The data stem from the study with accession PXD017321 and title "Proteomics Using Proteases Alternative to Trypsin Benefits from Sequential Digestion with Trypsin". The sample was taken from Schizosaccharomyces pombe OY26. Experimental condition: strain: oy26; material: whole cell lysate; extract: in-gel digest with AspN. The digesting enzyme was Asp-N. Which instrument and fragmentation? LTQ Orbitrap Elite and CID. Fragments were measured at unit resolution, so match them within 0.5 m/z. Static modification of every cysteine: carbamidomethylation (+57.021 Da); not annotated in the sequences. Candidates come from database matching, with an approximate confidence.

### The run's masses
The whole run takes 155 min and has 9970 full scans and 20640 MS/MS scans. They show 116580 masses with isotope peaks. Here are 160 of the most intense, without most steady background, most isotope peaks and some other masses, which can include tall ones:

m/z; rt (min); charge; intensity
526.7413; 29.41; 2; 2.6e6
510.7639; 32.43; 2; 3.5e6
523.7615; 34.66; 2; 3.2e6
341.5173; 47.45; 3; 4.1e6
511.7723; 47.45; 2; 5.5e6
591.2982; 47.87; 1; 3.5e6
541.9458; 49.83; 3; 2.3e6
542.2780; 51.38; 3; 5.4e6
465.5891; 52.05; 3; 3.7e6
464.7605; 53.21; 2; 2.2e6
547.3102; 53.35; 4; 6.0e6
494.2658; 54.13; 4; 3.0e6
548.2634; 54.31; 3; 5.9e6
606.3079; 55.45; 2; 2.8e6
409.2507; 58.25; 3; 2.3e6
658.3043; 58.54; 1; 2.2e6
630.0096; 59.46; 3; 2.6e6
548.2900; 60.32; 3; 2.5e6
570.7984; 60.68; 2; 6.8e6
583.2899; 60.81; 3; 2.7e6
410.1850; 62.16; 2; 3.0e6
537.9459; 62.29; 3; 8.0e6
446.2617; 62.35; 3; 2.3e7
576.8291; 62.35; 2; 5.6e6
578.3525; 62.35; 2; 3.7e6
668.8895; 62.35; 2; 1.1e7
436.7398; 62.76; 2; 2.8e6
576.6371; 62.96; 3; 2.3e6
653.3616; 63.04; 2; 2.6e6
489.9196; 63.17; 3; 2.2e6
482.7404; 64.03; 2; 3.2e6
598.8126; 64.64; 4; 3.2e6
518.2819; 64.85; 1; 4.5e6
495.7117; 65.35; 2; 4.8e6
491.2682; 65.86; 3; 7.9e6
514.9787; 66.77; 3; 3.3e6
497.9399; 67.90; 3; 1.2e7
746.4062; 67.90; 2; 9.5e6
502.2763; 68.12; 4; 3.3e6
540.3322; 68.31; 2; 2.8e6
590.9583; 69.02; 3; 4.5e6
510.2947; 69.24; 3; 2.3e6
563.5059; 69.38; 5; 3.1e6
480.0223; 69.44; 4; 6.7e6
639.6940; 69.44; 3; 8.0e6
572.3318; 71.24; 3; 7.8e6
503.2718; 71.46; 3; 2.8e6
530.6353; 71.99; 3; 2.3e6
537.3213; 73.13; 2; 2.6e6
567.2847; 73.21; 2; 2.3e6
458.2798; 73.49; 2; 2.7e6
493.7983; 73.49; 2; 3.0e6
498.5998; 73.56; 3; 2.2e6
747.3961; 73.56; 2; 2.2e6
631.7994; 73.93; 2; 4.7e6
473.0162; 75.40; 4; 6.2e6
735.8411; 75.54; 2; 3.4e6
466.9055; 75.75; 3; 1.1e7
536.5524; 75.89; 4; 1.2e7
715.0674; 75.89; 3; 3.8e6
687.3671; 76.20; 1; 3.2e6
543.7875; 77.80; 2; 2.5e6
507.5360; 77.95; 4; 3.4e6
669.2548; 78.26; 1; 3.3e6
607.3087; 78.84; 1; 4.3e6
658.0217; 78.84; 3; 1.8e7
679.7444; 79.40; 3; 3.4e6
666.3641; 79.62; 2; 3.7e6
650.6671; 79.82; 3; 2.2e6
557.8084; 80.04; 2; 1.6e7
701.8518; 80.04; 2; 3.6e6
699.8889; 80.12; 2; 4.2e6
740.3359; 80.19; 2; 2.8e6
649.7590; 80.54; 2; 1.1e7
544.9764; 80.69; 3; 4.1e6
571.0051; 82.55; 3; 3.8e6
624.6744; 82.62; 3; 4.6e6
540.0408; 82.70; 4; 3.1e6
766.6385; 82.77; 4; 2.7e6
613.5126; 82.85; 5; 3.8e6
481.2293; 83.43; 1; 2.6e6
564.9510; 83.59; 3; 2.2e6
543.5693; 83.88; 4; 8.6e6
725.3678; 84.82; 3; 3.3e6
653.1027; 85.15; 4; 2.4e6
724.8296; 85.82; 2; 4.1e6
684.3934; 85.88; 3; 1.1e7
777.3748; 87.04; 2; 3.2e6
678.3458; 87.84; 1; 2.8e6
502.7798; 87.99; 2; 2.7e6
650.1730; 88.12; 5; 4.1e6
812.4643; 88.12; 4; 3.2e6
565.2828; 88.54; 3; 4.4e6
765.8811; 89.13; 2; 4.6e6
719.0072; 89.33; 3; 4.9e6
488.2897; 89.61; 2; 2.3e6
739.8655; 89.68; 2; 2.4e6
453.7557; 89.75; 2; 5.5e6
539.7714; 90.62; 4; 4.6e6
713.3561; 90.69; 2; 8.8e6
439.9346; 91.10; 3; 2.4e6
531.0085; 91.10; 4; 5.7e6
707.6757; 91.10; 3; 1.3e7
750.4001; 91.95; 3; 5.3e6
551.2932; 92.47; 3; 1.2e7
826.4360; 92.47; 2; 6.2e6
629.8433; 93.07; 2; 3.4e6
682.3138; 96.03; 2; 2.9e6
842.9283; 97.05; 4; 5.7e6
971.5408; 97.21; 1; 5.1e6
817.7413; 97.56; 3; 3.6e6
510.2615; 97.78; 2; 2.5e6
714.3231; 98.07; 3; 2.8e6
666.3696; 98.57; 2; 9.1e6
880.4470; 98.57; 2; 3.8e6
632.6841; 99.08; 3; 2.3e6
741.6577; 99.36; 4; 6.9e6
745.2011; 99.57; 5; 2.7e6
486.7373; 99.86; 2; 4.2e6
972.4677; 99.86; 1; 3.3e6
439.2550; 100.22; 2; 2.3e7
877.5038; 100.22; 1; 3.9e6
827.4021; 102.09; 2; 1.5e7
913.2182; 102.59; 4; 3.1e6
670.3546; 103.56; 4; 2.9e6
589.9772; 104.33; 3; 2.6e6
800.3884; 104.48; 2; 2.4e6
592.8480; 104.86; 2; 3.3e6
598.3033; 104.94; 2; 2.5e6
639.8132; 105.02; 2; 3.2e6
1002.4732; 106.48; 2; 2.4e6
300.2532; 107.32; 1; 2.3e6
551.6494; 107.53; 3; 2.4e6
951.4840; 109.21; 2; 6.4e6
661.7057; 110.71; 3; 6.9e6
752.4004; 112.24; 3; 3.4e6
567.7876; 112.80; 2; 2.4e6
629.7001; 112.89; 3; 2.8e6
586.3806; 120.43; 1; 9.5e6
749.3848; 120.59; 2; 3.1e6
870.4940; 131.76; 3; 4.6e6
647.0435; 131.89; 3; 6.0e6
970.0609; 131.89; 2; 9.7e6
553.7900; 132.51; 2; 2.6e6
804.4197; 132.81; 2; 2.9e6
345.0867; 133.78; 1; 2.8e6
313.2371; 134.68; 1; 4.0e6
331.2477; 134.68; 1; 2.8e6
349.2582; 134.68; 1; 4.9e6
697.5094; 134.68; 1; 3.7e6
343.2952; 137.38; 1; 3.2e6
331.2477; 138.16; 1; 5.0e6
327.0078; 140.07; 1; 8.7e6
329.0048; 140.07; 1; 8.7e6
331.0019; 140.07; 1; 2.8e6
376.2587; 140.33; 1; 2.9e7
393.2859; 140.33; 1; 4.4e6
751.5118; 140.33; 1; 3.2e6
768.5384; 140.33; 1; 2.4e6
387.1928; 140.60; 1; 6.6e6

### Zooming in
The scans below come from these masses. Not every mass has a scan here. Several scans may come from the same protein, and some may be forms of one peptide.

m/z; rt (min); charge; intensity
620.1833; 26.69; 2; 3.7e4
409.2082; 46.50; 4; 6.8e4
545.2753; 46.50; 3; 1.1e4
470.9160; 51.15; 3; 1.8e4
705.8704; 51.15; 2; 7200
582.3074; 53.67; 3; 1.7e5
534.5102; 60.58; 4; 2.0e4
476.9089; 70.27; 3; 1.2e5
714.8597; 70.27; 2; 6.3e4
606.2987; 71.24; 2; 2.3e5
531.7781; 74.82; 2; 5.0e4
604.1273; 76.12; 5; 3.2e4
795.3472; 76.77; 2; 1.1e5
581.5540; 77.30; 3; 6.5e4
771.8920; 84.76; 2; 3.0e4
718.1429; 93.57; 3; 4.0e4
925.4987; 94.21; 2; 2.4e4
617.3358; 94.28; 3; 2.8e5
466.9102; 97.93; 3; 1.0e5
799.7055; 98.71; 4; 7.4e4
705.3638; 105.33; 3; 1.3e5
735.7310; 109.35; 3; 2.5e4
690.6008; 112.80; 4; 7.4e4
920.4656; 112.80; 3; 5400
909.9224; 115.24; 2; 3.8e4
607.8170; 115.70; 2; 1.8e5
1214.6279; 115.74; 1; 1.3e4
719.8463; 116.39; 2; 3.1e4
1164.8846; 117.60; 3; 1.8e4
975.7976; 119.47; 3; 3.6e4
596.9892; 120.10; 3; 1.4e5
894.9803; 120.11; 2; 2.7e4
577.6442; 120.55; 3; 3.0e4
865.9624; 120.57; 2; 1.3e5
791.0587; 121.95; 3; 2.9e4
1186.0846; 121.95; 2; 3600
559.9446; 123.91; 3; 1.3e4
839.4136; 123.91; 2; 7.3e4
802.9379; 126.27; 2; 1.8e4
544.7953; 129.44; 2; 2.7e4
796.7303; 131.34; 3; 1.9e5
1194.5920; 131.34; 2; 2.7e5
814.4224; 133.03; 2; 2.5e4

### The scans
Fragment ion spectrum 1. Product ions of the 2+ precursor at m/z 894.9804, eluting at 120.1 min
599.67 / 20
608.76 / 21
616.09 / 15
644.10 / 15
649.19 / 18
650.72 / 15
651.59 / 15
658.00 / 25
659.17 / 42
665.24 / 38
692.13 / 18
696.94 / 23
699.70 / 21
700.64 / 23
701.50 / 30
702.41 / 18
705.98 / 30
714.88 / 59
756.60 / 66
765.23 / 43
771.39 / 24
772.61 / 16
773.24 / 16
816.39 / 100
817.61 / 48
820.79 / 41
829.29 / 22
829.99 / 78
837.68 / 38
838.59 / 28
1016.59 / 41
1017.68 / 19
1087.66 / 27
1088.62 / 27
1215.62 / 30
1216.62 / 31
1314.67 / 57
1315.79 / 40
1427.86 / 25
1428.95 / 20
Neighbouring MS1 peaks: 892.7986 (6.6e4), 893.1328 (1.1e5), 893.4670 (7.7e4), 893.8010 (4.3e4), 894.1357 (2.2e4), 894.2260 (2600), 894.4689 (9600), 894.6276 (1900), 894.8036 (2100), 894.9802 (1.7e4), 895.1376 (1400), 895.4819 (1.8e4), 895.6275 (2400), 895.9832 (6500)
Best hit: DRKGMIDSLAQVLTEL 99%
Protein: Acetyl-CoA carboxylase (cut6, P78820)
Fragment matches: 701.50 [b6], 702.41 [y6], 765.23 [b14++], 816.39 [b7], 837.68 [y15++], 1016.59 [b9], 1017.68 [b9 isotope], 1087.66 [b10], 1088.62 [y10], 1215.62 [b11], 1314.67 [b12], 1315.79 [b12 isotope], 1427.86 [b13], 1428.95 [b13 isotope]

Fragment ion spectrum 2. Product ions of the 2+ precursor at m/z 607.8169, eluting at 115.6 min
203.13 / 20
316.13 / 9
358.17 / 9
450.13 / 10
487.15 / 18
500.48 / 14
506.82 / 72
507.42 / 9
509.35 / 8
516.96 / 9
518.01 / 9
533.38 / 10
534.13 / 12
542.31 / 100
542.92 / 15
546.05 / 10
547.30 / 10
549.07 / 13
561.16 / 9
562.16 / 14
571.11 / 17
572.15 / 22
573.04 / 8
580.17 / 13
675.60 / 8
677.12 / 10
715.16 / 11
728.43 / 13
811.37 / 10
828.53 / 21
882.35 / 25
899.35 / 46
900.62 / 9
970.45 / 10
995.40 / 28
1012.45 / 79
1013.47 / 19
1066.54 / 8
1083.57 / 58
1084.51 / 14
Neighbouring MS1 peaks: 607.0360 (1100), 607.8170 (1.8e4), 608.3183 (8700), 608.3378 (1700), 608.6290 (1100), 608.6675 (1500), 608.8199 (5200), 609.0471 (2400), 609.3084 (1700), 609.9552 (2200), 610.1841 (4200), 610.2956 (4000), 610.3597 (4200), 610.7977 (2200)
Best hit: DELENNLALAI 99%
Protein: Acetyl-CoA carboxylase (cut6, P78820)
Fragment matches: 203.13 [y2], 316.13 [y3], 358.17 [b3], 487.15 [b4], 500.48 [y5], 715.16 [b6], 728.43 [y7], 811.37 [b7-NH3], 882.35 [b8-NH3], 899.35 [b8], 970.45 [y9], 995.40 [b9-NH3], 1012.45 [b9], 1013.47 [b9 isotope], 1066.54 [b10-NH3], 1083.57 [b10], 1084.51 [b10 isotope]

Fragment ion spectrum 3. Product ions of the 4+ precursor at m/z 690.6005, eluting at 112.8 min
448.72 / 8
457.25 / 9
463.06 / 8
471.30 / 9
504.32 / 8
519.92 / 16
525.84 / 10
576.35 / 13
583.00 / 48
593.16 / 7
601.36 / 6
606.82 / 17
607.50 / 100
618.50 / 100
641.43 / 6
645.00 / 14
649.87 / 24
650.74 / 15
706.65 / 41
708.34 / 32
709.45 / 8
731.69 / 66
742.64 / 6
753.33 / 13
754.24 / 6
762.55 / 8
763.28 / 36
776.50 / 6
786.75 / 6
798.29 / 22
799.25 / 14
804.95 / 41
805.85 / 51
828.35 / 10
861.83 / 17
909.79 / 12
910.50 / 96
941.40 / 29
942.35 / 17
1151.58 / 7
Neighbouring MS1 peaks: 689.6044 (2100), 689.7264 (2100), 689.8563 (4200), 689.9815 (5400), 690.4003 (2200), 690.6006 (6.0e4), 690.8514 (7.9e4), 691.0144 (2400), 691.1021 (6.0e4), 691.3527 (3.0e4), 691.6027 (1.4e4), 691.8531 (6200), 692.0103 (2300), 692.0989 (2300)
Best hit: DFNHGEQLPLFILANWRGFSGGQR 90%
Protein: Acetyl-CoA carboxylase (cut6, P78820)
Fragment matches: 471.30 [b8++], 504.32 [y5], 519.92 [b9++], 525.84 [y9++], 576.35 [b10++], 583.00 [y10++], 618.50 [y11++], 645.00 [y17+++], 649.87 [b11++], 706.65 [b12++], 708.34 [y7], 709.45 [y7 isotope], 731.69 [y13++], 763.28 [b13++], 798.29 [b14++], 804.95 [y14++], 828.35 [b7], 861.83 [y15++], 909.79 [y16++], 941.40 [b8], 942.35 [b8 isotope], 1151.58 [b10]

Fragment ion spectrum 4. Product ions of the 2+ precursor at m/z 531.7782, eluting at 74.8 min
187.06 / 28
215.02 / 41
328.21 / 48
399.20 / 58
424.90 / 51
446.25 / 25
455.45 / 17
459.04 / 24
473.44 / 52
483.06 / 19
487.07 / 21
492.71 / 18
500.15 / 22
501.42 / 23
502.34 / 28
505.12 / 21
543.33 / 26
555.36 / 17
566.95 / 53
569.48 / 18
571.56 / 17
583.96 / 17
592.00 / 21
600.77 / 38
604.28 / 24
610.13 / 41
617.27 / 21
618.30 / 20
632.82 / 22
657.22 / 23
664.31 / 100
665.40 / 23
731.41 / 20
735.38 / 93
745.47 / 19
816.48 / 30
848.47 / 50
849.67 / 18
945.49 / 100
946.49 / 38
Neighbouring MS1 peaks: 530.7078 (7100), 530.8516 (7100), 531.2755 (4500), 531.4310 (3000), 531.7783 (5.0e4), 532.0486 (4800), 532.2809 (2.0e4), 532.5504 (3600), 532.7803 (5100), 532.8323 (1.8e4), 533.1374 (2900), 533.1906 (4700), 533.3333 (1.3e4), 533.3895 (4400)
Best hit: DVLAMSKAEV 99%
Protein: Cytochrome b-c1 complex subunit Rieske, mitochondrial (rip1, Q09154)
Fragment matches: 187.06 [a2], 215.02 [b2], 328.21 [b3], 399.20 [b4], 424.90 [y8++], 446.25 [y4], 473.44 [b9++], 617.27 [b6], 664.31 [y6], 665.40 [y6 isotope], 735.38 [y7], 745.47 [b7], 816.48 [b8], 848.47 [y8], 849.67 [y8 isotope], 945.49 [b9], 946.49 [b9 isotope]

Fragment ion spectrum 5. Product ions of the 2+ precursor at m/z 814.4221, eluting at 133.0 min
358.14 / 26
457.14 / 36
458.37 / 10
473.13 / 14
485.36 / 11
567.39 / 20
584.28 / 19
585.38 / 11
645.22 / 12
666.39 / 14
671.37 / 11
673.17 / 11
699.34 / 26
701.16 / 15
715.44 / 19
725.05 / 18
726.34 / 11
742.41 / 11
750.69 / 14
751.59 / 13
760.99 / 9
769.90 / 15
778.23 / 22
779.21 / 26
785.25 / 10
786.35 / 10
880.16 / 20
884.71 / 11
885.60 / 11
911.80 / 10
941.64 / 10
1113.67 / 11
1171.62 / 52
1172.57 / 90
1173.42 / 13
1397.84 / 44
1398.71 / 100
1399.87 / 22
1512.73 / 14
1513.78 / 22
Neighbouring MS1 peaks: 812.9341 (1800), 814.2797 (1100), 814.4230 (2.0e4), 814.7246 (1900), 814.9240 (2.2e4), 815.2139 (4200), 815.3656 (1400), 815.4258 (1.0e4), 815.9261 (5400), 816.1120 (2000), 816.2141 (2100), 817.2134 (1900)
Best hit: DEIVPLFNIAWVDP 90%
Protein: Acetyl-CoA carboxylase (cut6, P78820)
Fragment matches: 358.14 [b3], 457.14 [b4], 1171.62 [y10], 1397.84 [b12], 1512.73 [b13 or y13]

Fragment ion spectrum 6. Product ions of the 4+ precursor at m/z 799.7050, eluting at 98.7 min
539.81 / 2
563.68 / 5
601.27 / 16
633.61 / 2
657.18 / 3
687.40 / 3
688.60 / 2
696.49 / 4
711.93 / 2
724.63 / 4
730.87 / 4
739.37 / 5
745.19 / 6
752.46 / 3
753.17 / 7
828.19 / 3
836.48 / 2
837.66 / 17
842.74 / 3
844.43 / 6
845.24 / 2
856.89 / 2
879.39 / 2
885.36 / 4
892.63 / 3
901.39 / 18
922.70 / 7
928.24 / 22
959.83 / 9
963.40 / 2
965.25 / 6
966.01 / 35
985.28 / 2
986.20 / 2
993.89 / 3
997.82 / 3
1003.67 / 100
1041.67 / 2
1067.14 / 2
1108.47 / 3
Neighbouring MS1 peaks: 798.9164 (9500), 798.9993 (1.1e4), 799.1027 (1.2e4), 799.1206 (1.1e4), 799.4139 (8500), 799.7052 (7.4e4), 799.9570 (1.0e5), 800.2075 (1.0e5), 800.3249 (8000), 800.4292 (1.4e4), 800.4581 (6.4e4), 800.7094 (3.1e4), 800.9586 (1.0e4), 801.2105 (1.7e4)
Best hit: DISGRIRRGPAPLNLAIPAYTFEGSKIIIG 90%
Protein: Cytochrome b-c1 complex subunit Rieske, mitochondrial (rip1, Q09154)
Fragment matches: 601.27 [b17+++], 687.40 [y7], 752.46 [b14++], 844.43 [b16++], 901.39 [b17++], 928.24 [b26+++], 966.01 [b27+++], 1003.67 [b28+++]

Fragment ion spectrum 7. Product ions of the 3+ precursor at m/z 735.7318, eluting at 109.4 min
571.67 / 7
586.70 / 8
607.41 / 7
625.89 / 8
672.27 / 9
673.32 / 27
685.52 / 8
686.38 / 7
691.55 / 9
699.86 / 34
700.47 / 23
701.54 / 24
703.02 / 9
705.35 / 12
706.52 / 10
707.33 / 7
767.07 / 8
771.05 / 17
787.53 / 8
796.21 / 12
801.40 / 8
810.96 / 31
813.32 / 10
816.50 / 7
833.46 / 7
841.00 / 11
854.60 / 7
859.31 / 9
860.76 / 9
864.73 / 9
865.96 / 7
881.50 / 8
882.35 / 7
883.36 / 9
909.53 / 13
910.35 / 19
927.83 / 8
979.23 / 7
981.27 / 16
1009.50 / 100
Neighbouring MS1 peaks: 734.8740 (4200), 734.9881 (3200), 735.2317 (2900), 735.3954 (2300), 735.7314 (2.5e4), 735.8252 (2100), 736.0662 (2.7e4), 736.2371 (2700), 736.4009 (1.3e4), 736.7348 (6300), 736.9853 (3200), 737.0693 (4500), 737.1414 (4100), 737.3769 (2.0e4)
Best hit: DEAKVPSVFEKIIYGSPVGIG 70%
Protein: Signal peptidase complex catalytic subunit sec11 (sec11, O74323), if the peptide is right
Fragment matches: 672.27 [b12++], 673.32 [b19+++], 881.50 [y17++], 981.27 [y19++], 1009.50 [b19++]

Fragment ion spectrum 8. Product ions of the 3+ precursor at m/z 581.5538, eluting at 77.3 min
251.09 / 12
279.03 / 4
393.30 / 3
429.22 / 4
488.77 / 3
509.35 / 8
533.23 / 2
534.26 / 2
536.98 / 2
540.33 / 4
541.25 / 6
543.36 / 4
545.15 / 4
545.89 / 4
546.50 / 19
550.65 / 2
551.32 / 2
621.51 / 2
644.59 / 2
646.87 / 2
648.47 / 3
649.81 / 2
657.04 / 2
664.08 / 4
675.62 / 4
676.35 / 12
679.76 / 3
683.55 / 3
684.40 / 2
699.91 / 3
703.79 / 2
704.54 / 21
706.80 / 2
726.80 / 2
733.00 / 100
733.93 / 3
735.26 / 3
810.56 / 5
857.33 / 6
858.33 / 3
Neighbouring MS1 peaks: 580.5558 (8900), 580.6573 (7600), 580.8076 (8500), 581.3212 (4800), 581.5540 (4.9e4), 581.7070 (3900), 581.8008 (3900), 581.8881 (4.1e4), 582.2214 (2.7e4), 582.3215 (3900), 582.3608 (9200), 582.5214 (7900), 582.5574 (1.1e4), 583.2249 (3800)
Best hit: DYGGWFCPCHGSHY 90%
Protein: Cytochrome b-c1 complex subunit Rieske, mitochondrial (rip1, Q09154)
Fragment matches: 251.09 [a2], 279.03 [b2], 393.30 [b4], 429.22 [y7++], 509.35 [y8++], 704.54 [y11++], 733.00 [y12++], 857.33 [y7], 858.33 [y7 isotope]

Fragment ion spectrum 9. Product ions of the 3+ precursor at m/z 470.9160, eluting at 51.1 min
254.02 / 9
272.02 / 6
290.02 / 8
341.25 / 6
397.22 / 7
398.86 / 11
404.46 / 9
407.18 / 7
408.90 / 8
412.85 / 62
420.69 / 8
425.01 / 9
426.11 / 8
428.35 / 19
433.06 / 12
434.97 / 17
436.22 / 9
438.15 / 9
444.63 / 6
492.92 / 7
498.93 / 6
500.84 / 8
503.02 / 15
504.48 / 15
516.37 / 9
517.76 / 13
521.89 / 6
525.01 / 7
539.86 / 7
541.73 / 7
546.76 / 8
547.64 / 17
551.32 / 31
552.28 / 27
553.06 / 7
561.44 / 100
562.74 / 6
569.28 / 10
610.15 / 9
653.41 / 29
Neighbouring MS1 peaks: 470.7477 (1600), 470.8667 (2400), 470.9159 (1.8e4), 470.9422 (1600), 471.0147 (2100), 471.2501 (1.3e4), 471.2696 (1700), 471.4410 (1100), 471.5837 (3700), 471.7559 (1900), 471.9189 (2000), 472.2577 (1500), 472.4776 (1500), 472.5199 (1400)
Best hit: DKRNNPVPISPSS 90%
Protein: Acetyl-CoA carboxylase (cut6, P78820)
Fragment matches: 290.02 [y3], 412.85 [b7++], 436.22 [b12+++], 517.76 [b9++], 561.44 [b10++], 653.41 [b12++]

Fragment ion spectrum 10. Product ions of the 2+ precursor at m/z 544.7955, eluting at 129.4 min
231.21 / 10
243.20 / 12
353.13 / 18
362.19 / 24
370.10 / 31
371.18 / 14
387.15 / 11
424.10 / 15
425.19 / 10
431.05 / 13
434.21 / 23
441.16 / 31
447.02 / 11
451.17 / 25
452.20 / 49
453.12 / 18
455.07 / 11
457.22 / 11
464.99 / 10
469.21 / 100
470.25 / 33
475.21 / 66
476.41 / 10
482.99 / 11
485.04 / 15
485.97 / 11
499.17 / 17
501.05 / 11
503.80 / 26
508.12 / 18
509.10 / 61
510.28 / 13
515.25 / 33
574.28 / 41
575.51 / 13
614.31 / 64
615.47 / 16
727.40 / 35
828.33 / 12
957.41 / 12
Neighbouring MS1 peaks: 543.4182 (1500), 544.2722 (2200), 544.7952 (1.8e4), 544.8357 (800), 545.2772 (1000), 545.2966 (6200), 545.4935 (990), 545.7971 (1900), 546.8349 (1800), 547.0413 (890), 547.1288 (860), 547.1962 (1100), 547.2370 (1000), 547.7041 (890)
Relative to scan 1, this peptide measures about 700.37 Da lighter. Moved by the same mass: that scan's b10 to 387.15 (b4 here), b11 to 515.25 (b5 here), b12 to 614.31 (b6 here), b13 to 727.40 (b7 here).
Best hit: DSLAQVLTEL 99%
Protein: Acetyl-CoA carboxylase (cut6, P78820)
Fragment matches: 243.20 [y2-H2O], 362.19 [y3], 387.15 [b4], 457.22 [y4-H2O], 475.21 [y4], 515.25 [b5], 574.28 [y5], 614.31 [b6], 615.47 [b6 isotope], 727.40 [b7], 828.33 [b8], 957.41 [b9]

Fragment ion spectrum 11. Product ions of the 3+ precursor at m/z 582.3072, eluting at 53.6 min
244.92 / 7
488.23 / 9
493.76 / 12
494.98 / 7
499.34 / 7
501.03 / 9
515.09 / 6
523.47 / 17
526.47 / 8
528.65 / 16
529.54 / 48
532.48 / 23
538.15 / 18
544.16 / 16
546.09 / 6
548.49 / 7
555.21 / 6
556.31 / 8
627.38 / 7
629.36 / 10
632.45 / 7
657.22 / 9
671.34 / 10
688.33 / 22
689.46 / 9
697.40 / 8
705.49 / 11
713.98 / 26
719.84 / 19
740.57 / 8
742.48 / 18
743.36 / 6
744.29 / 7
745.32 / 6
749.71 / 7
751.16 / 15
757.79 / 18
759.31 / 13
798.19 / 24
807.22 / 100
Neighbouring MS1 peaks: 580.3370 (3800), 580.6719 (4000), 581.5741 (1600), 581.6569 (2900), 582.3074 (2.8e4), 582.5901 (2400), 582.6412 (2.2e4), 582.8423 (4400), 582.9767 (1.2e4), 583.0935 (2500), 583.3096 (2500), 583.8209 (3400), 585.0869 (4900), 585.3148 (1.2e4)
Best hit: DENEKKELAGKLASVN 99%
Protein: Acetyl-CoA carboxylase (cut6, P78820)
Fragment matches: 244.92 [b2], 488.23 [b4], 493.76 [b8++], 501.03 [y14+++ or y10++], 529.54 [b9++], 544.16 [y15+++], 629.36 [y12++], 671.34 [y7-NH3], 688.33 [y7], 689.46 [y7 isotope], 713.98 [b13++], 744.29 [b6], 751.16 [y14++], 757.79 [b14++], 759.31 [y8], 807.22 [b15++]

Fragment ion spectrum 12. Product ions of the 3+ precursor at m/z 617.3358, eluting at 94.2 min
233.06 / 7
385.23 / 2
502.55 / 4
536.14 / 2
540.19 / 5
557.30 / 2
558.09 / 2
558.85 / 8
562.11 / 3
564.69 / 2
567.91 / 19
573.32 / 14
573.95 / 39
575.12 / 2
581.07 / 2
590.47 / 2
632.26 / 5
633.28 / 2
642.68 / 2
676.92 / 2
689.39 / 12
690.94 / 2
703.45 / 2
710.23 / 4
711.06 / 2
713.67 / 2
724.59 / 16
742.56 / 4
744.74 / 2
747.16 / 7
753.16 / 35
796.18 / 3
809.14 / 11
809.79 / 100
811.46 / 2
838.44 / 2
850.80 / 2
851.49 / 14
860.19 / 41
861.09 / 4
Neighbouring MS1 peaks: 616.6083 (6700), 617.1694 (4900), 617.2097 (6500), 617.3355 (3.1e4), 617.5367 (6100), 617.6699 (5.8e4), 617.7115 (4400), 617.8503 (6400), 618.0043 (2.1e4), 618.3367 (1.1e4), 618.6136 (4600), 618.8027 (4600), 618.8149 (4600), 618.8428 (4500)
Best hit: DRLPLSRNYFNAGLTL 99%
Protein: Acetyl-CoA carboxylase (cut6, P78820)
Fragment matches: 233.06 [y2], 567.91 [b15-H2O+++], 573.95 [b15+++], 724.59 [b12++ or y13-H2O++], 753.16 [b13++], 809.79 [b14++], 838.44 [b7], 860.19 [b15++]

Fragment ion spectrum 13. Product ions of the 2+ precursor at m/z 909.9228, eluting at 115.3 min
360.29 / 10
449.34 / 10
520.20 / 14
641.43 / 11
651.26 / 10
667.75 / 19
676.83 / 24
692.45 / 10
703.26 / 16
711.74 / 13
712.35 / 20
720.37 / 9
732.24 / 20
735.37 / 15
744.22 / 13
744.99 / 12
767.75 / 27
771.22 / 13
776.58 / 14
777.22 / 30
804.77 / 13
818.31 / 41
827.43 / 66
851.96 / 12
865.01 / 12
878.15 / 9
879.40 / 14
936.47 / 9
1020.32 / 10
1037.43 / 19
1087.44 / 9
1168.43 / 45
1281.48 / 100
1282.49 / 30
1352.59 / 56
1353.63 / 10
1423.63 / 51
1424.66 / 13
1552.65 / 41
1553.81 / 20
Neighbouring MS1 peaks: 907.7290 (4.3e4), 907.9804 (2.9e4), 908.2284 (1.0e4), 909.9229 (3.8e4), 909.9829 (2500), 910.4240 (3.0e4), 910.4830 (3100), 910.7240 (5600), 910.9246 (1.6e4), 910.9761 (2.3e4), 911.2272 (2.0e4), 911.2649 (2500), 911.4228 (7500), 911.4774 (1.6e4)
Best hit: DSEPFRFGTMIAAETF 99%
Protein: Acetyl-CoA carboxylase (cut6, P78820)
Fragment matches: 520.20 [y5-H2O], 641.43 [b11++], 651.26 [y6], 676.83 [b12++], 712.35 [b13++], 732.24 [b6], 735.37 [y13-H2O++], 818.31 [b15-H2O++], 827.43 [b15++], 879.40 [b7], 936.47 [b8], 1020.32 [b9-NH3], 1037.43 [b9], 1087.44 [y10], 1168.43 [b10], 1281.48 [b11], 1282.49 [b11 isotope], 1352.59 [b12], 1353.63 [b12 isotope], 1423.63 [b13], 1424.66 [b13 isotope], 1552.65 [b14], 1553.81 [b14 isotope]

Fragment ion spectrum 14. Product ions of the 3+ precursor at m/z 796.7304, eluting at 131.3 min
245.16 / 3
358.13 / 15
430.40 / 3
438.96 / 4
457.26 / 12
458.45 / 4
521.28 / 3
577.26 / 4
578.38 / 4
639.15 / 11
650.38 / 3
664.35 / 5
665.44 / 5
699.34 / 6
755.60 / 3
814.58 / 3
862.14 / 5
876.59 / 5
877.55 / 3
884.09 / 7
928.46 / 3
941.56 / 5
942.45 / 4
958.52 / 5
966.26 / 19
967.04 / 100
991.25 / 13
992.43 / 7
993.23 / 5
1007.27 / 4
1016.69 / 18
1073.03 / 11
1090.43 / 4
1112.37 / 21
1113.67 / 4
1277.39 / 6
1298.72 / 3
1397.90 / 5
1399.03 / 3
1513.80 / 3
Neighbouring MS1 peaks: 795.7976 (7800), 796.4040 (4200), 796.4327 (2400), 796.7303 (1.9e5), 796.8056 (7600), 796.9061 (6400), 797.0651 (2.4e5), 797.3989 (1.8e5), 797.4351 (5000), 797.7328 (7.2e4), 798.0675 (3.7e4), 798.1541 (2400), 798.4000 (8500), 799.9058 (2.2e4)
Compared with scan 5, the neutral mass is about 760.34 Da heavier. The peaks in common include scan 5's b3, b4 and b12.
Best hit: DEIVPLFNIAWVDPDSPEKGF 99%
Protein: Acetyl-CoA carboxylase (cut6, P78820)
Fragment matches: 245.16 [b2], 358.13 [b3], 457.26 [b4], 458.45 [b4 isotope], 577.26 [y5], 639.15 [y11++], 664.35 [y6], 699.34 [b12++], 814.58 [b7], 876.59 [y8], 877.55 [y8 isotope], 928.46 [b8], 966.26 [y17++], 991.25 [y9], 992.43 [y9 isotope], 1073.03 [y19++], 1090.43 [y10], 1112.37 [b20++ or b10], 1298.72 [b11], 1397.90 [b12], 1399.03 [b12 isotope]

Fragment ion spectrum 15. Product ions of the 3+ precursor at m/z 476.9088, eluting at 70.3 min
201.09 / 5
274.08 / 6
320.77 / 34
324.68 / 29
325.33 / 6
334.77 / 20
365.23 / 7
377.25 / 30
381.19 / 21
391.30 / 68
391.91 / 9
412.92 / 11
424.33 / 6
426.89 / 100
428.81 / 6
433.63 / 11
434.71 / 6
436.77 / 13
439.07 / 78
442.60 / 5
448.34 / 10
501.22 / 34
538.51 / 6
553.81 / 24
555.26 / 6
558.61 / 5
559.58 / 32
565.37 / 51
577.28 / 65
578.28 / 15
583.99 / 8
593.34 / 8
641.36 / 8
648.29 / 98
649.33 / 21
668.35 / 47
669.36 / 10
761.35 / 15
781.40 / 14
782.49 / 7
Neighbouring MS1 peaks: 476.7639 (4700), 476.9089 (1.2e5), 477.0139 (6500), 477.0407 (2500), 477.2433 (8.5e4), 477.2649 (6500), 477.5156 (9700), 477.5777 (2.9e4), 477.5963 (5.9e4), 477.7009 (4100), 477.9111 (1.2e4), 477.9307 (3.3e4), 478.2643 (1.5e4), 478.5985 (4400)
Best hit: DPRWLIAGKEDE 99%
Protein: Acetyl-CoA carboxylase (cut6, P78820)
Fragment matches: 324.68 [y6++], 334.77 [b5++], 381.19 [y7++], 391.30 [b6++], 426.89 [b7++], 428.81 [y8-H2O++], 555.26 [b4], 577.28 [y5], 578.28 [y5 isotope], 583.99 [b10++], 641.36 [b11++], 648.29 [y6], 649.33 [y6 isotope], 668.35 [b5], 669.36 [b5 isotope], 761.35 [y7], 781.40 [b6], 782.49 [b6 isotope]

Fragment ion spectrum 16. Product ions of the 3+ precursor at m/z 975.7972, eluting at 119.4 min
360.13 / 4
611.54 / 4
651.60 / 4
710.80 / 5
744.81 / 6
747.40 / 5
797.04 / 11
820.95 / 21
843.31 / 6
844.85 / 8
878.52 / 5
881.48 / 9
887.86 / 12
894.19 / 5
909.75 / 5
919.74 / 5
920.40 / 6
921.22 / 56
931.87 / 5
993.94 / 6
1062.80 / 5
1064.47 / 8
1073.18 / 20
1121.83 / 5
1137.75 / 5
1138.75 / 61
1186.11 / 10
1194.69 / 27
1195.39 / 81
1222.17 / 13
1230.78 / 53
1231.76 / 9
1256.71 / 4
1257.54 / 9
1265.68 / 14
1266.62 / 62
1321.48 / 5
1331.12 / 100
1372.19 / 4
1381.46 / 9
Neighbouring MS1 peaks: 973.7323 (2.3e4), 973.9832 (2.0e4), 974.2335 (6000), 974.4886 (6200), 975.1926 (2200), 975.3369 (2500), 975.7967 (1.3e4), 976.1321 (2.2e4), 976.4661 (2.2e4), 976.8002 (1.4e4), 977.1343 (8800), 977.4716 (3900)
Best hit: DLSWYVNKTDSEPFRFGTMIAAETF 90%
Protein: Acetyl-CoA carboxylase (cut6, P78820)
Fragment matches: 710.80 [b12-H2O++], 797.04 [b20+++], 843.31 [y15-H2O++], 878.52 [b7], 881.48 [b23-H2O+++ or b23-NH3+++], 921.22 [b24+++], 1194.69 [b20++], 1256.71 [b22-H2O++], 1265.68 [b22++]

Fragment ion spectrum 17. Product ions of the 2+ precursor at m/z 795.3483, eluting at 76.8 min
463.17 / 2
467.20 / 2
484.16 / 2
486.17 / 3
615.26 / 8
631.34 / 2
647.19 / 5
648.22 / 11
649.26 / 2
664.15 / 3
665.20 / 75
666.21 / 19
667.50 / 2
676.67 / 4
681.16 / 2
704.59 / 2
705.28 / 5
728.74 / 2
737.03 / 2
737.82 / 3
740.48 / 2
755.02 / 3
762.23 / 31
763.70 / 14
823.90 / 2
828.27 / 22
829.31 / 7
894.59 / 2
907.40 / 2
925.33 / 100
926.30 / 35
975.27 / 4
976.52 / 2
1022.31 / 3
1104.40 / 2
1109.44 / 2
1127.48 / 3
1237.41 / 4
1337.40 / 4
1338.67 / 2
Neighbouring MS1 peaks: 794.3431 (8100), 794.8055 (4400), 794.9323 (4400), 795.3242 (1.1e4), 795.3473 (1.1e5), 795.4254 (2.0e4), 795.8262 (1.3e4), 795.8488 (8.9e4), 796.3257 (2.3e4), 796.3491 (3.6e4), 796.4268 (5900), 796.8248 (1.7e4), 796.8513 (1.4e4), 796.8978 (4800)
Best hit: DRDVEFYPSQNGY 99%
Protein: Acetyl-CoA carboxylase (cut6, P78820)
Fragment matches: 486.17 [b4], 615.26 [b5], 647.19 [y6-H2O], 648.22 [y6-NH3], 649.26 [y6-NH3 isotope], 665.20 [y6], 666.21 [y6 isotope], 737.82 [y12++], 762.23 [b6], 828.27 [y7], 829.31 [y7 isotope], 907.40 [b7-H2O], 925.33 [b7], 926.30 [b7 isotope], 975.27 [y8], 1022.31 [b8], 1109.44 [b9], 1237.41 [b10]

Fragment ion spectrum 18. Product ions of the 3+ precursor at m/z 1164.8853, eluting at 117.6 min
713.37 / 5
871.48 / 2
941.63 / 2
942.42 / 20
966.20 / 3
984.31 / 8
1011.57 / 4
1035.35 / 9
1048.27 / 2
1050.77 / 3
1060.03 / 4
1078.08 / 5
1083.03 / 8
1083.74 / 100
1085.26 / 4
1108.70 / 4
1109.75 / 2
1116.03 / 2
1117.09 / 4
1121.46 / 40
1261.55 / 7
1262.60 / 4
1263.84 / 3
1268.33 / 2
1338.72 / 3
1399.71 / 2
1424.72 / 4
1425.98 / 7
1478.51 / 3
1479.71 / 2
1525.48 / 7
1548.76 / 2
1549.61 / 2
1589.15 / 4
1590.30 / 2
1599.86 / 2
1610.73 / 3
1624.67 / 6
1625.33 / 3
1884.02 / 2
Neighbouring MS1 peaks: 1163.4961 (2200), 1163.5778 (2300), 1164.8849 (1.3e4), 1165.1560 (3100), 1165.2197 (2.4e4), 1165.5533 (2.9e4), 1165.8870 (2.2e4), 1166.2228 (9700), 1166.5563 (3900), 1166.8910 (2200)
Best hit: DPANPDSTEQVLMEAGQVWYPNSAFKTAQAIN 60%
Protein: Acetyl-CoA carboxylase (cut6, P78820), if the peptide is right
Fragment matches: 942.42 [b18++], 1035.35 [b19++], 1048.27 [y19++], 1261.55 [y12], 1262.60 [y12 isotope], 1424.72 [y13], 1610.73 [y14]

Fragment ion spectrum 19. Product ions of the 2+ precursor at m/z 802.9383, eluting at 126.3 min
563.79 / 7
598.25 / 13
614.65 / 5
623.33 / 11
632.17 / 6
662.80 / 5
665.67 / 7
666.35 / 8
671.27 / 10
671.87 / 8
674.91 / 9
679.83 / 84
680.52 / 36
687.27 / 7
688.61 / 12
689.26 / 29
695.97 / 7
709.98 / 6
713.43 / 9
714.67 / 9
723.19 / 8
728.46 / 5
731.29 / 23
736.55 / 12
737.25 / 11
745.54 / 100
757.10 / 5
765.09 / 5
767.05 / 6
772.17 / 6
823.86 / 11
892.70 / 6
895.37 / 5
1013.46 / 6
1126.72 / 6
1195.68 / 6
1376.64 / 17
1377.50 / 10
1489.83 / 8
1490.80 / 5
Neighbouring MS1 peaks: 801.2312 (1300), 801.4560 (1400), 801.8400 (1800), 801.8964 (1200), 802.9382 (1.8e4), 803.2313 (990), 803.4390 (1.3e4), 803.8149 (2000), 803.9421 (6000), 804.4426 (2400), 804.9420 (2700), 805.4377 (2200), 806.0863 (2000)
Best hit: DGISKIVNWISYIP 90%
Protein: Acetyl-CoA carboxylase (cut6, P78820)
Fragment matches: 563.79 [b10++], 679.83 [b12-H2O++], 713.43 [b7], 736.55 [y13-H2O++ or b13-H2O++], 745.54 [y13++ or b13++], 1013.46 [b9], 1126.72 [b10], 1195.68 [b11-H2O], 1376.64 [b12], 1377.50 [b12 isotope], 1489.83 [y13 or b13]

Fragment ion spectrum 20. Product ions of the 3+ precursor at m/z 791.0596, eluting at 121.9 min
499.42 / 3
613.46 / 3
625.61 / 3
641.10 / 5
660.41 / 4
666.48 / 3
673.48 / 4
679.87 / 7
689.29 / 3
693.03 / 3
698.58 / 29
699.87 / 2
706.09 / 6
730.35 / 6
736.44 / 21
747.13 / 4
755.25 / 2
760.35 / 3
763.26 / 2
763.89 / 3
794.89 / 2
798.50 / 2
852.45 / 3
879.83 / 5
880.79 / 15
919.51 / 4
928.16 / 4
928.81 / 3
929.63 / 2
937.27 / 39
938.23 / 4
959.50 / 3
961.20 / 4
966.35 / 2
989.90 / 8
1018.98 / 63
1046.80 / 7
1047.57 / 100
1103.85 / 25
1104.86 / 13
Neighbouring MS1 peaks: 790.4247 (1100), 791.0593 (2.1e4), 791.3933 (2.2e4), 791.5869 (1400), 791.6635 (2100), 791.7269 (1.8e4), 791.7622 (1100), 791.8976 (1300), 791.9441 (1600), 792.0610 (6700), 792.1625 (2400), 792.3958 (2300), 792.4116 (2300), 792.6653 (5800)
Best hit: DPRWLIAGKEDEDSFLYGLF 90%
Protein: Acetyl-CoA carboxylase (cut6, P78820)
Fragment matches: 499.42 [y4], 698.58 [b18+++], 706.09 [b12++], 736.44 [b19+++], 760.35 [y13++], 880.79 [b15++], 937.27 [b16++], 1018.98 [b17++], 1103.85 [b19++]

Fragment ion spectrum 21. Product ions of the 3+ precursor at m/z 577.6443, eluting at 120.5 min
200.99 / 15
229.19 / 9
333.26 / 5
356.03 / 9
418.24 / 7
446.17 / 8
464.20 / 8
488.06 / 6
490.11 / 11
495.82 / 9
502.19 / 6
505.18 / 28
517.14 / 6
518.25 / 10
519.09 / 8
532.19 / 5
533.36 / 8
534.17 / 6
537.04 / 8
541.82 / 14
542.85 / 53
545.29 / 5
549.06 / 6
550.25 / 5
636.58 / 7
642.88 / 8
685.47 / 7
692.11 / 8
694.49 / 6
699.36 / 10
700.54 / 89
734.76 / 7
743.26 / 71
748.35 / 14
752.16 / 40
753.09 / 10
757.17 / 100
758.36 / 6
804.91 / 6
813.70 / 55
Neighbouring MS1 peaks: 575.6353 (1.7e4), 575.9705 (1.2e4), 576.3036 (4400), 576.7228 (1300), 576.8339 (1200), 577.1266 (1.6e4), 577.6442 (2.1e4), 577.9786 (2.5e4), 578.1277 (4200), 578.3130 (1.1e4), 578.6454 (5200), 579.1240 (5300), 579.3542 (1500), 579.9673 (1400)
Best hit: DLDDSAIVSKLNQILS 90%
Protein: Acetyl-CoA carboxylase (cut6, P78820)
Fragment matches: 200.99 [a2 or y2-H2O], 229.19 [b2], 518.25 [a5], 685.47 [y13-H2O++], 694.49 [y13++], 700.54 [b13++], 748.35 [b14-NH3++ or b14-H2O++], 752.16 [y14++], 757.17 [b14++], 813.70 [b15++]

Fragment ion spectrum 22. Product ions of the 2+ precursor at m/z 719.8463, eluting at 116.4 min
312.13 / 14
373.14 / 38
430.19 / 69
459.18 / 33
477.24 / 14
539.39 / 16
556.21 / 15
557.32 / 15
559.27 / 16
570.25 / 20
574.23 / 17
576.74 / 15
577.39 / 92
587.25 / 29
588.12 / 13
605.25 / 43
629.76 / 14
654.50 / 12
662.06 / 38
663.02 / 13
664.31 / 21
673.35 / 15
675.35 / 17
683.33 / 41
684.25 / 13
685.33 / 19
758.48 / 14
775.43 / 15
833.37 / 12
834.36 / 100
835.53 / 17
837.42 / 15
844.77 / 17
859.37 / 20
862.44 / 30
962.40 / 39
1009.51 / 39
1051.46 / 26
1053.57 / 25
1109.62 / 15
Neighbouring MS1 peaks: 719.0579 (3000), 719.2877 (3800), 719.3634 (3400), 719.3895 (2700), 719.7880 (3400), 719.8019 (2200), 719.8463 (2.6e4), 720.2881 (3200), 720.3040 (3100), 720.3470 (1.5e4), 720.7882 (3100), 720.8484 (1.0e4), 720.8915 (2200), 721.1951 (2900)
Best hit: DITFQIGSFGPQE 98%
Protein: Acetyl-CoA carboxylase (cut6, P78820)
Fragment matches: 312.13 [b3-H2O], 373.14 [y3], 430.19 [y4], 459.18 [b4-H2O], 477.24 [b4], 559.27 [y5-H2O], 577.39 [y5], 587.25 [b5-H2O], 588.12 [b5-H2O isotope], 605.25 [b5], 664.31 [y6], 775.43 [b7], 834.36 [y8], 835.53 [y8 isotope], 862.44 [b8], 962.40 [y9], 1009.51 [b9], 1109.62 [y10]

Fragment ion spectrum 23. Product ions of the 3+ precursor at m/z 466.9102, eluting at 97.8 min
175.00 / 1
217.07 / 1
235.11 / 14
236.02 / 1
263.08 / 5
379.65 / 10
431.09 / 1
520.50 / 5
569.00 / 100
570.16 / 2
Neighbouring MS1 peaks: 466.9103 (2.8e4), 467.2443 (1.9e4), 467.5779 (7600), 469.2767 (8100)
Best hit: DFPELFRRAFT 60%
Protein: Acetyl-CoA carboxylase (cut6, P78820), if the peptide is right
Fragment matches: 235.11 [a2], 263.08 [b2], 379.65 [y9+++], 520.50 [y8++], 569.00 [y9++]

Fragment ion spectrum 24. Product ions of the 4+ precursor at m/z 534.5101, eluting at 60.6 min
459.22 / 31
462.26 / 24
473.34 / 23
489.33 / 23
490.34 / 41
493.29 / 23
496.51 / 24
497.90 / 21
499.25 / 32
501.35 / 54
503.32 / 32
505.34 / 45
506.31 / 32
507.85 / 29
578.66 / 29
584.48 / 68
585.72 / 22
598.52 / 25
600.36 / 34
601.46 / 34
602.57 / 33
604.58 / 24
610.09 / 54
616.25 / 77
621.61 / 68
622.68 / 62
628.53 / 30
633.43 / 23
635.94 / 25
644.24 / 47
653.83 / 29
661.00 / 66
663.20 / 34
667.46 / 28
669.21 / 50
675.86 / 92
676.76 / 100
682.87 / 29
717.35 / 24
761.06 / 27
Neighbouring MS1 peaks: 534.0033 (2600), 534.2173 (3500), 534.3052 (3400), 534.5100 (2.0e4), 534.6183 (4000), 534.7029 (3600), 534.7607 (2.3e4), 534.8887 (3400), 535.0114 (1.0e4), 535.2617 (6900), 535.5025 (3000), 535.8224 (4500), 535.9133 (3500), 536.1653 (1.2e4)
Best hit: DHKYASLCNELKRDDLSA 99%
Protein: Acetyl-CoA carboxylase (cut6, P78820)
Fragment matches: 507.85 [y13+++], 610.09 [b10++], 661.00 [y11++], 717.35 [y12++], 761.06 [y13++]

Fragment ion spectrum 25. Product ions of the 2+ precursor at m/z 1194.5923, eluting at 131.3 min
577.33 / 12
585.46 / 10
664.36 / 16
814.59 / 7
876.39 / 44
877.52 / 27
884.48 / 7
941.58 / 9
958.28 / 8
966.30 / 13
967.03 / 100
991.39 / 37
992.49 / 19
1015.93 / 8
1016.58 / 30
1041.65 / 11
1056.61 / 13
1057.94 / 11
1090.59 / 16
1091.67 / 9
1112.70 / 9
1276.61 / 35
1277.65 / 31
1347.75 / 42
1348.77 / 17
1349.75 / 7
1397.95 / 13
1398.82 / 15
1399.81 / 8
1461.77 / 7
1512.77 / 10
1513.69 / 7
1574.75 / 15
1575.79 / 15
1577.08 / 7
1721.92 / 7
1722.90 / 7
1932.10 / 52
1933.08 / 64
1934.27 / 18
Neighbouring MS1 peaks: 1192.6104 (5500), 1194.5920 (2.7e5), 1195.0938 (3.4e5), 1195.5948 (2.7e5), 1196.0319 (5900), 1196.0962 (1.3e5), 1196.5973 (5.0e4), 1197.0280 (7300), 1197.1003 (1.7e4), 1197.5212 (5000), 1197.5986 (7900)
The same neutral mass as scan 14, in a different charge state and at about the same time. Recurring here: that scan's b7, b12, y5, y6, y8, y9 and y10.
Best hit: DEIVPLFNIAWVDPDSPEKGF 99%
Protein: Acetyl-CoA carboxylase (cut6, P78820)
Fragment matches: 577.33 [y5], 664.36 [y6], 814.59 [b7], 876.39 [y8], 877.52 [y8 isotope], 991.39 [y9], 992.49 [y9 isotope], 1015.93 [y18++], 1041.65 [b9], 1090.59 [y10], 1091.67 [y10 isotope], 1112.70 [b10], 1276.61 [y11], 1277.65 [y11 isotope], 1347.75 [y12], 1348.77 [y12 isotope], 1397.95 [b12], 1512.77 [b13], 1513.69 [b13 isotope], 1574.75 [y14], 1575.79 [y14 isotope], 1721.92 [y15], 1722.90 [y15 isotope], 1932.10 [y17], 1933.08 [y17 isotope]

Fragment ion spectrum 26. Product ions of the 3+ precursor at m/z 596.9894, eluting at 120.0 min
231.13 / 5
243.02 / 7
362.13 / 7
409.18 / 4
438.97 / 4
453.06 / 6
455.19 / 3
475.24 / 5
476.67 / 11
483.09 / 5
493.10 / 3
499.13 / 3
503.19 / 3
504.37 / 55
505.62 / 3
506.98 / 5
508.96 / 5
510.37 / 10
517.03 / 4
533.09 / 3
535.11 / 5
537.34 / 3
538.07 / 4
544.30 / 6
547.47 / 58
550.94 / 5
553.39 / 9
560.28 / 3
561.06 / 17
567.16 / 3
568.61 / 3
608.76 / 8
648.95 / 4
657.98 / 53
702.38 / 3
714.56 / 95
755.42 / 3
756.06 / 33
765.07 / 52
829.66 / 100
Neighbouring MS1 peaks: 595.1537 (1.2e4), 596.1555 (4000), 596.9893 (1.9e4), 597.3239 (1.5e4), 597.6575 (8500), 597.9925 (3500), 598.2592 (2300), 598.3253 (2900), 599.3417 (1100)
Best hit: DRKGMIDSLAQVLTEL 99%
Protein: Acetyl-CoA carboxylase (cut6, P78820)
Fragment matches: 362.13 [y3], 475.24 [y4], 476.67 [b13+++], 508.96 [b9++], 510.37 [b14+++], 544.30 [b10++], 553.39 [b15+++], 657.98 [b12++], 702.38 [y6], 714.56 [b13++], 755.42 [y7-H2O], 756.06 [b14-H2O++], 765.07 [b14++], 829.66 [b15++]

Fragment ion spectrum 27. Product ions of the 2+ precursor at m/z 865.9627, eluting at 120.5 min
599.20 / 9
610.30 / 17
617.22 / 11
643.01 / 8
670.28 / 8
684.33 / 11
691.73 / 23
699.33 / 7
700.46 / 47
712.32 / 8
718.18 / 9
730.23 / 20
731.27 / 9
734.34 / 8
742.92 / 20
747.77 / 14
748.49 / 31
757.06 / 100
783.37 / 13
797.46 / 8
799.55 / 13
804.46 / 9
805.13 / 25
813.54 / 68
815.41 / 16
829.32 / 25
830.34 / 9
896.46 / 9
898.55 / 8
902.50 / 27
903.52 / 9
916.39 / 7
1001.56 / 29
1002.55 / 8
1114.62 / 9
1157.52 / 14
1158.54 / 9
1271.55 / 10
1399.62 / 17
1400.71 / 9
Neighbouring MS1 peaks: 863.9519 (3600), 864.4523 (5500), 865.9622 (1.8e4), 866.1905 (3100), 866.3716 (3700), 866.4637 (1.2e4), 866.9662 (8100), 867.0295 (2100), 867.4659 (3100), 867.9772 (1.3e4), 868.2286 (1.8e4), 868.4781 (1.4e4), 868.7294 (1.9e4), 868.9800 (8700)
The same neutral mass as scan 21, in a different charge state and at about the same time. The peaks in common include scan 21's b13++, b14++ and b15++.
Best hit: DLDDSAIVSKLNQILS 99%
Protein: Acetyl-CoA carboxylase (cut6, P78820)
Fragment matches: 599.20 [b6-H2O], 617.22 [b6], 670.28 [y6-NH3], 700.46 [b13++], 712.32 [b7-H2O], 730.23 [b7], 731.27 [b7 isotope], 757.06 [b14++], 797.46 [y7-H2O], 799.55 [y15-H2O++], 813.54 [b15++], 815.41 [y7], 829.32 [b8], 830.34 [b8 isotope], 902.50 [y8], 903.52 [y8 isotope], 916.39 [b9], 1001.56 [y9], 1002.55 [y9 isotope], 1114.62 [y10], 1157.52 [b11], 1158.54 [b11 isotope], 1271.55 [b12], 1399.62 [b13], 1400.71 [b13 isotope]

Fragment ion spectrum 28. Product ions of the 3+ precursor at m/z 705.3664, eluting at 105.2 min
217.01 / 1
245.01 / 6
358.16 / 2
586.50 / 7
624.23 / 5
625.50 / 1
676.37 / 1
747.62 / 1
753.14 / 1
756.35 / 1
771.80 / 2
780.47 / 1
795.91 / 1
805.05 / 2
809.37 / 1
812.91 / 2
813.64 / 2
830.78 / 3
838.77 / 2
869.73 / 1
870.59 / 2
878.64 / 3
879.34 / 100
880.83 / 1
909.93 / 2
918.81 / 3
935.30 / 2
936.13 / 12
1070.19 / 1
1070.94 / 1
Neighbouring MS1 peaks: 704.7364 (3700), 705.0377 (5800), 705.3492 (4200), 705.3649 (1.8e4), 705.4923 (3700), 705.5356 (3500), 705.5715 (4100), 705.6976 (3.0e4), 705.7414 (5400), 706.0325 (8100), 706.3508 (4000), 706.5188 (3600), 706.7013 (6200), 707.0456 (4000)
Best hit: DEIPTAEYLISETHRLIN 90%
Protein: Acetyl-CoA carboxylase (cut6, P78820)
Fragment matches: 245.01 [b2], 358.16 [b3], 586.50 [y15+++], 624.23 [y16+++], 830.78 [y14++], 878.64 [b15++], 879.34 [y15++]

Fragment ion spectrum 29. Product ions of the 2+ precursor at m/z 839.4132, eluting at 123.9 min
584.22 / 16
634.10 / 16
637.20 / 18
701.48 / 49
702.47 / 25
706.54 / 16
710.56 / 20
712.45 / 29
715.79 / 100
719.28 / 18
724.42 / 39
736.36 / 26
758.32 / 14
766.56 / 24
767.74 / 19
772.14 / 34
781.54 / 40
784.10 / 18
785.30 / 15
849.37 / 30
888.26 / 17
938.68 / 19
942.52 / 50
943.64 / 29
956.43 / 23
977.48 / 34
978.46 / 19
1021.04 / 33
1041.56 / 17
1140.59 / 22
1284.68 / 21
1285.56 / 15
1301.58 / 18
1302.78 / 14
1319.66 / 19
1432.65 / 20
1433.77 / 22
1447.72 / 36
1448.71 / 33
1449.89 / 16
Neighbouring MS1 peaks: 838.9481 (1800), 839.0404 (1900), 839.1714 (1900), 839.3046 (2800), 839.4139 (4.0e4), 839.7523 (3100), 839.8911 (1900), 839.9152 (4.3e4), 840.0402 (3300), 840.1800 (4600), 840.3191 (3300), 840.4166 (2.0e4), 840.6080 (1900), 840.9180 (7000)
Best hit: DMFNEVLKYGSYIV 99%
Protein: Acetyl-CoA carboxylase (cut6, P78820)
Fragment matches: 637.20 [b5], 701.48 [y6], 702.47 [y6 isotope], 719.28 [b6-NH3], 724.42 [b12++], 736.36 [b6], 849.37 [b7], 942.52 [y8], 943.64 [y8 isotope], 977.48 [b8], 978.46 [b8 isotope], 1041.56 [y9], 1140.59 [b9], 1284.68 [b11 or y11], 1447.72 [b12], 1448.71 [b12 isotope]

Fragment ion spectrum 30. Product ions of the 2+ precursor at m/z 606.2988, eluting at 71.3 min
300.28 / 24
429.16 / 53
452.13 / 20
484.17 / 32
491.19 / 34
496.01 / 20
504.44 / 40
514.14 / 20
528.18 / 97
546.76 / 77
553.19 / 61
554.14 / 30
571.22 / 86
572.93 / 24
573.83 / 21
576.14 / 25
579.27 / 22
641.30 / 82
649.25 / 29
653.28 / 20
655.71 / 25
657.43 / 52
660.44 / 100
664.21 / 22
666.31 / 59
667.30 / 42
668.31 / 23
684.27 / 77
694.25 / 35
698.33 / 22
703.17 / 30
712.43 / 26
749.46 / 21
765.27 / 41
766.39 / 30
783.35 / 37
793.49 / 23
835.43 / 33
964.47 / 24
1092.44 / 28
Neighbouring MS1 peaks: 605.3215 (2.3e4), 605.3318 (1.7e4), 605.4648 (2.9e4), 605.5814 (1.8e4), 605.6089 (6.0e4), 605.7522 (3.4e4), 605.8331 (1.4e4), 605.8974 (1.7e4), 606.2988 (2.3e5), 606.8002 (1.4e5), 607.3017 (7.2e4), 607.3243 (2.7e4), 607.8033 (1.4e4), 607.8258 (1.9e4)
Best hit: DALEVIGHEQT 99%
Protein: Acetyl-CoA carboxylase (cut6, P78820)
Fragment matches: 300.28 [b3], 429.16 [b4], 514.14 [y4], 528.18 [b5], 546.76 [b10++], 571.22 [y5], 641.30 [b6], 684.27 [y6], 698.33 [b7], 783.35 [y7], 835.43 [b8], 964.47 [b9], 1092.44 [b10]

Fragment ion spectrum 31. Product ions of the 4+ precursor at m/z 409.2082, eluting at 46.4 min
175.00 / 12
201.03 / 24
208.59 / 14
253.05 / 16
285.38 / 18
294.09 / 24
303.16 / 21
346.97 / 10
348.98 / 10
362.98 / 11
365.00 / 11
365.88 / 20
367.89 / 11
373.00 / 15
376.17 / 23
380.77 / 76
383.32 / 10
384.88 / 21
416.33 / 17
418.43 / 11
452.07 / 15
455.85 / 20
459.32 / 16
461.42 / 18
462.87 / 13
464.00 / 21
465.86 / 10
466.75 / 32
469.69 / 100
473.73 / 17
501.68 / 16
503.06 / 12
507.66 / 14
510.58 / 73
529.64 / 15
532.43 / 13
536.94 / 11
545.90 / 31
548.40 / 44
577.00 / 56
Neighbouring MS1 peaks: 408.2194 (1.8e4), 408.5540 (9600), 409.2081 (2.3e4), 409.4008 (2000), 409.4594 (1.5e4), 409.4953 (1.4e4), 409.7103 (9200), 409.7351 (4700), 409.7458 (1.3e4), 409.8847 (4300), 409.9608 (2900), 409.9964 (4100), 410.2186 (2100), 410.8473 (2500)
Best hit: DHKYASLCNELKR 99%
Protein: Acetyl-CoA carboxylase (cut6, P78820)
Fragment matches: 175.00 [y1], 253.05 [b2], 303.16 [y2], 416.33 [y3], 466.75 [y7++], 510.58 [y8++], 545.90 [y9++]

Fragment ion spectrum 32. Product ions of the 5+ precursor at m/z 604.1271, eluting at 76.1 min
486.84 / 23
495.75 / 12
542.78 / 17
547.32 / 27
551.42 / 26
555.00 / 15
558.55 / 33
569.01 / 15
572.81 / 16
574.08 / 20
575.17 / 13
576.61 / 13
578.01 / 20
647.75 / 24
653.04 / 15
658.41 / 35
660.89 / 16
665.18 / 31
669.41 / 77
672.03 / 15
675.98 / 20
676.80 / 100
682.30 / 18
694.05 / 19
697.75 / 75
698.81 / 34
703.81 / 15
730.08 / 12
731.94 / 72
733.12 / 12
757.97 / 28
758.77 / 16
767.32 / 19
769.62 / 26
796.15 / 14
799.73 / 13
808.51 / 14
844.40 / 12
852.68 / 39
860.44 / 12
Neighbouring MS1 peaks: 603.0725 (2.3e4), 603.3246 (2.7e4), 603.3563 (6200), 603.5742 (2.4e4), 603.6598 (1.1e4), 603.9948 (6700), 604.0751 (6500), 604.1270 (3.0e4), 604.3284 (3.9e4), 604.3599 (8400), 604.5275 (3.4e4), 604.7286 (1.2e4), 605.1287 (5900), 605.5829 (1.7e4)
Best hit: DDLSKRTQELKSTYYSERLSKLLRS 90%
Protein: Acetyl-CoA carboxylase (cut6, P78820)
Fragment matches: 757.97 [y12++], 808.51 [y13++]

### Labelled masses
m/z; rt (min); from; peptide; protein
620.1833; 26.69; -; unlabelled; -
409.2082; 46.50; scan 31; DHKYASLCNELKR; cut6
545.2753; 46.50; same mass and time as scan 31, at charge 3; DHKYASLCNELKR; cut6
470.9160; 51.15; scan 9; DKRNNPVPISPSS; cut6
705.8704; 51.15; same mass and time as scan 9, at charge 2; DKRNNPVPISPSS; cut6
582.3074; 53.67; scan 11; DENEKKELAGKLASVN; cut6
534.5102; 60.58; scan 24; DHKYASLCNELKRDDLSA; cut6
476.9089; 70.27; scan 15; DPRWLIAGKEDE; cut6
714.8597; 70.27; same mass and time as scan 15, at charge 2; DPRWLIAGKEDE; cut6
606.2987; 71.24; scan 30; DALEVIGHEQT; cut6
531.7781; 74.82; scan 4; DVLAMSKAEV; rip1
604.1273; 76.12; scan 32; DDLSKRTQELKSTYYSERLSKLLRS; cut6
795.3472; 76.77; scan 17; DRDVEFYPSQNGY; cut6
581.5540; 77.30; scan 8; DYGGWFCPCHGSHY; rip1
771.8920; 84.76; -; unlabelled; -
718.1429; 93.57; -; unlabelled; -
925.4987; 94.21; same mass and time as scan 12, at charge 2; DRLPLSRNYFNAGLTL; cut6
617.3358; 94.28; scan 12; DRLPLSRNYFNAGLTL; cut6
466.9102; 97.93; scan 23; DFPELFRRAFT (uncertain); cut6, if the peptide is right
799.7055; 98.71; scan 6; DISGRIRRGPAPLNLAIPAYTFEGSKIIIG; rip1
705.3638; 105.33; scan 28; DEIPTAEYLISETHRLIN; cut6
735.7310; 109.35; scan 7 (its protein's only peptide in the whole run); DEAKVPSVFEKIIYGSPVGIG (uncertain); sec11, if the peptide is right (rests on one peptide)
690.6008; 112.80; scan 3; DFNHGEQLPLFILANWRGFSGGQR; cut6
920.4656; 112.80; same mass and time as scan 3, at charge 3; DFNHGEQLPLFILANWRGFSGGQR; cut6
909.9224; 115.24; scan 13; DSEPFRFGTMIAAETF; cut6
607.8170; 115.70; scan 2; DELENNLALAI; cut6
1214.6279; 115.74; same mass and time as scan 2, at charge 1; DELENNLALAI; cut6
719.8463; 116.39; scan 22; DITFQIGSFGPQE; cut6
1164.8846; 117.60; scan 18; DPANPDSTEQVLMEAGQVWYPNSAFKTAQAIN (uncertain); cut6, if the peptide is right
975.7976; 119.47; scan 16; DLSWYVNKTDSEPFRFGTMIAAETF; cut6
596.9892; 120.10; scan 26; DRKGMIDSLAQVLTEL; cut6
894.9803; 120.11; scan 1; DRKGMIDSLAQVLTEL; cut6
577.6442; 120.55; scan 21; DLDDSAIVSKLNQILS; cut6
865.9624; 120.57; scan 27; DLDDSAIVSKLNQILS; cut6
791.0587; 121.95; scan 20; DPRWLIAGKEDEDSFLYGLF; cut6
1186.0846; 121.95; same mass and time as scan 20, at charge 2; DPRWLIAGKEDEDSFLYGLF; cut6
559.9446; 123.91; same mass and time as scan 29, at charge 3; DMFNEVLKYGSYIV; cut6
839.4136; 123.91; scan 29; DMFNEVLKYGSYIV; cut6
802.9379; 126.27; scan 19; DGISKIVNWISYIP; cut6
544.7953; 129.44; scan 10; DSLAQVLTEL; cut6
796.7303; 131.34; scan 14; DEIVPLFNIAWVDPDSPEKGF; cut6
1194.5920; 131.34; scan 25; DEIVPLFNIAWVDPDSPEKGF; cut6
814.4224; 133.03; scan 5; DEIVPLFNIAWVDP; cut6

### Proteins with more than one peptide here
- Scans 1, 2, 3, 5, 9, 10, 11, 12, 13, 14, 15, 16, 17, 19, 20, 21, 22, 24, 25, 26, 27, 28, 29, 30, 31 and 32: 23 peptides of Acetyl-CoA carboxylase (cut6, P78820). These scans cover residues 1182-1233, 1260-1275, 1387-1404, 1408-1418, 1629-1641, 1674-1694, 1839-1865, 1869-1901, 1978-2015, 2088-2105 and 2224-2280 of its 2280 residues. Scans 18 and 23 may belong here too.
- Scans 4, 6 and 8: 3 peptides of Cytochrome b-c1 complex subunit Rieske, mitochondrial (rip1, Q09154). These scans cover residues 100-109 and 185-228 of its 228 residues.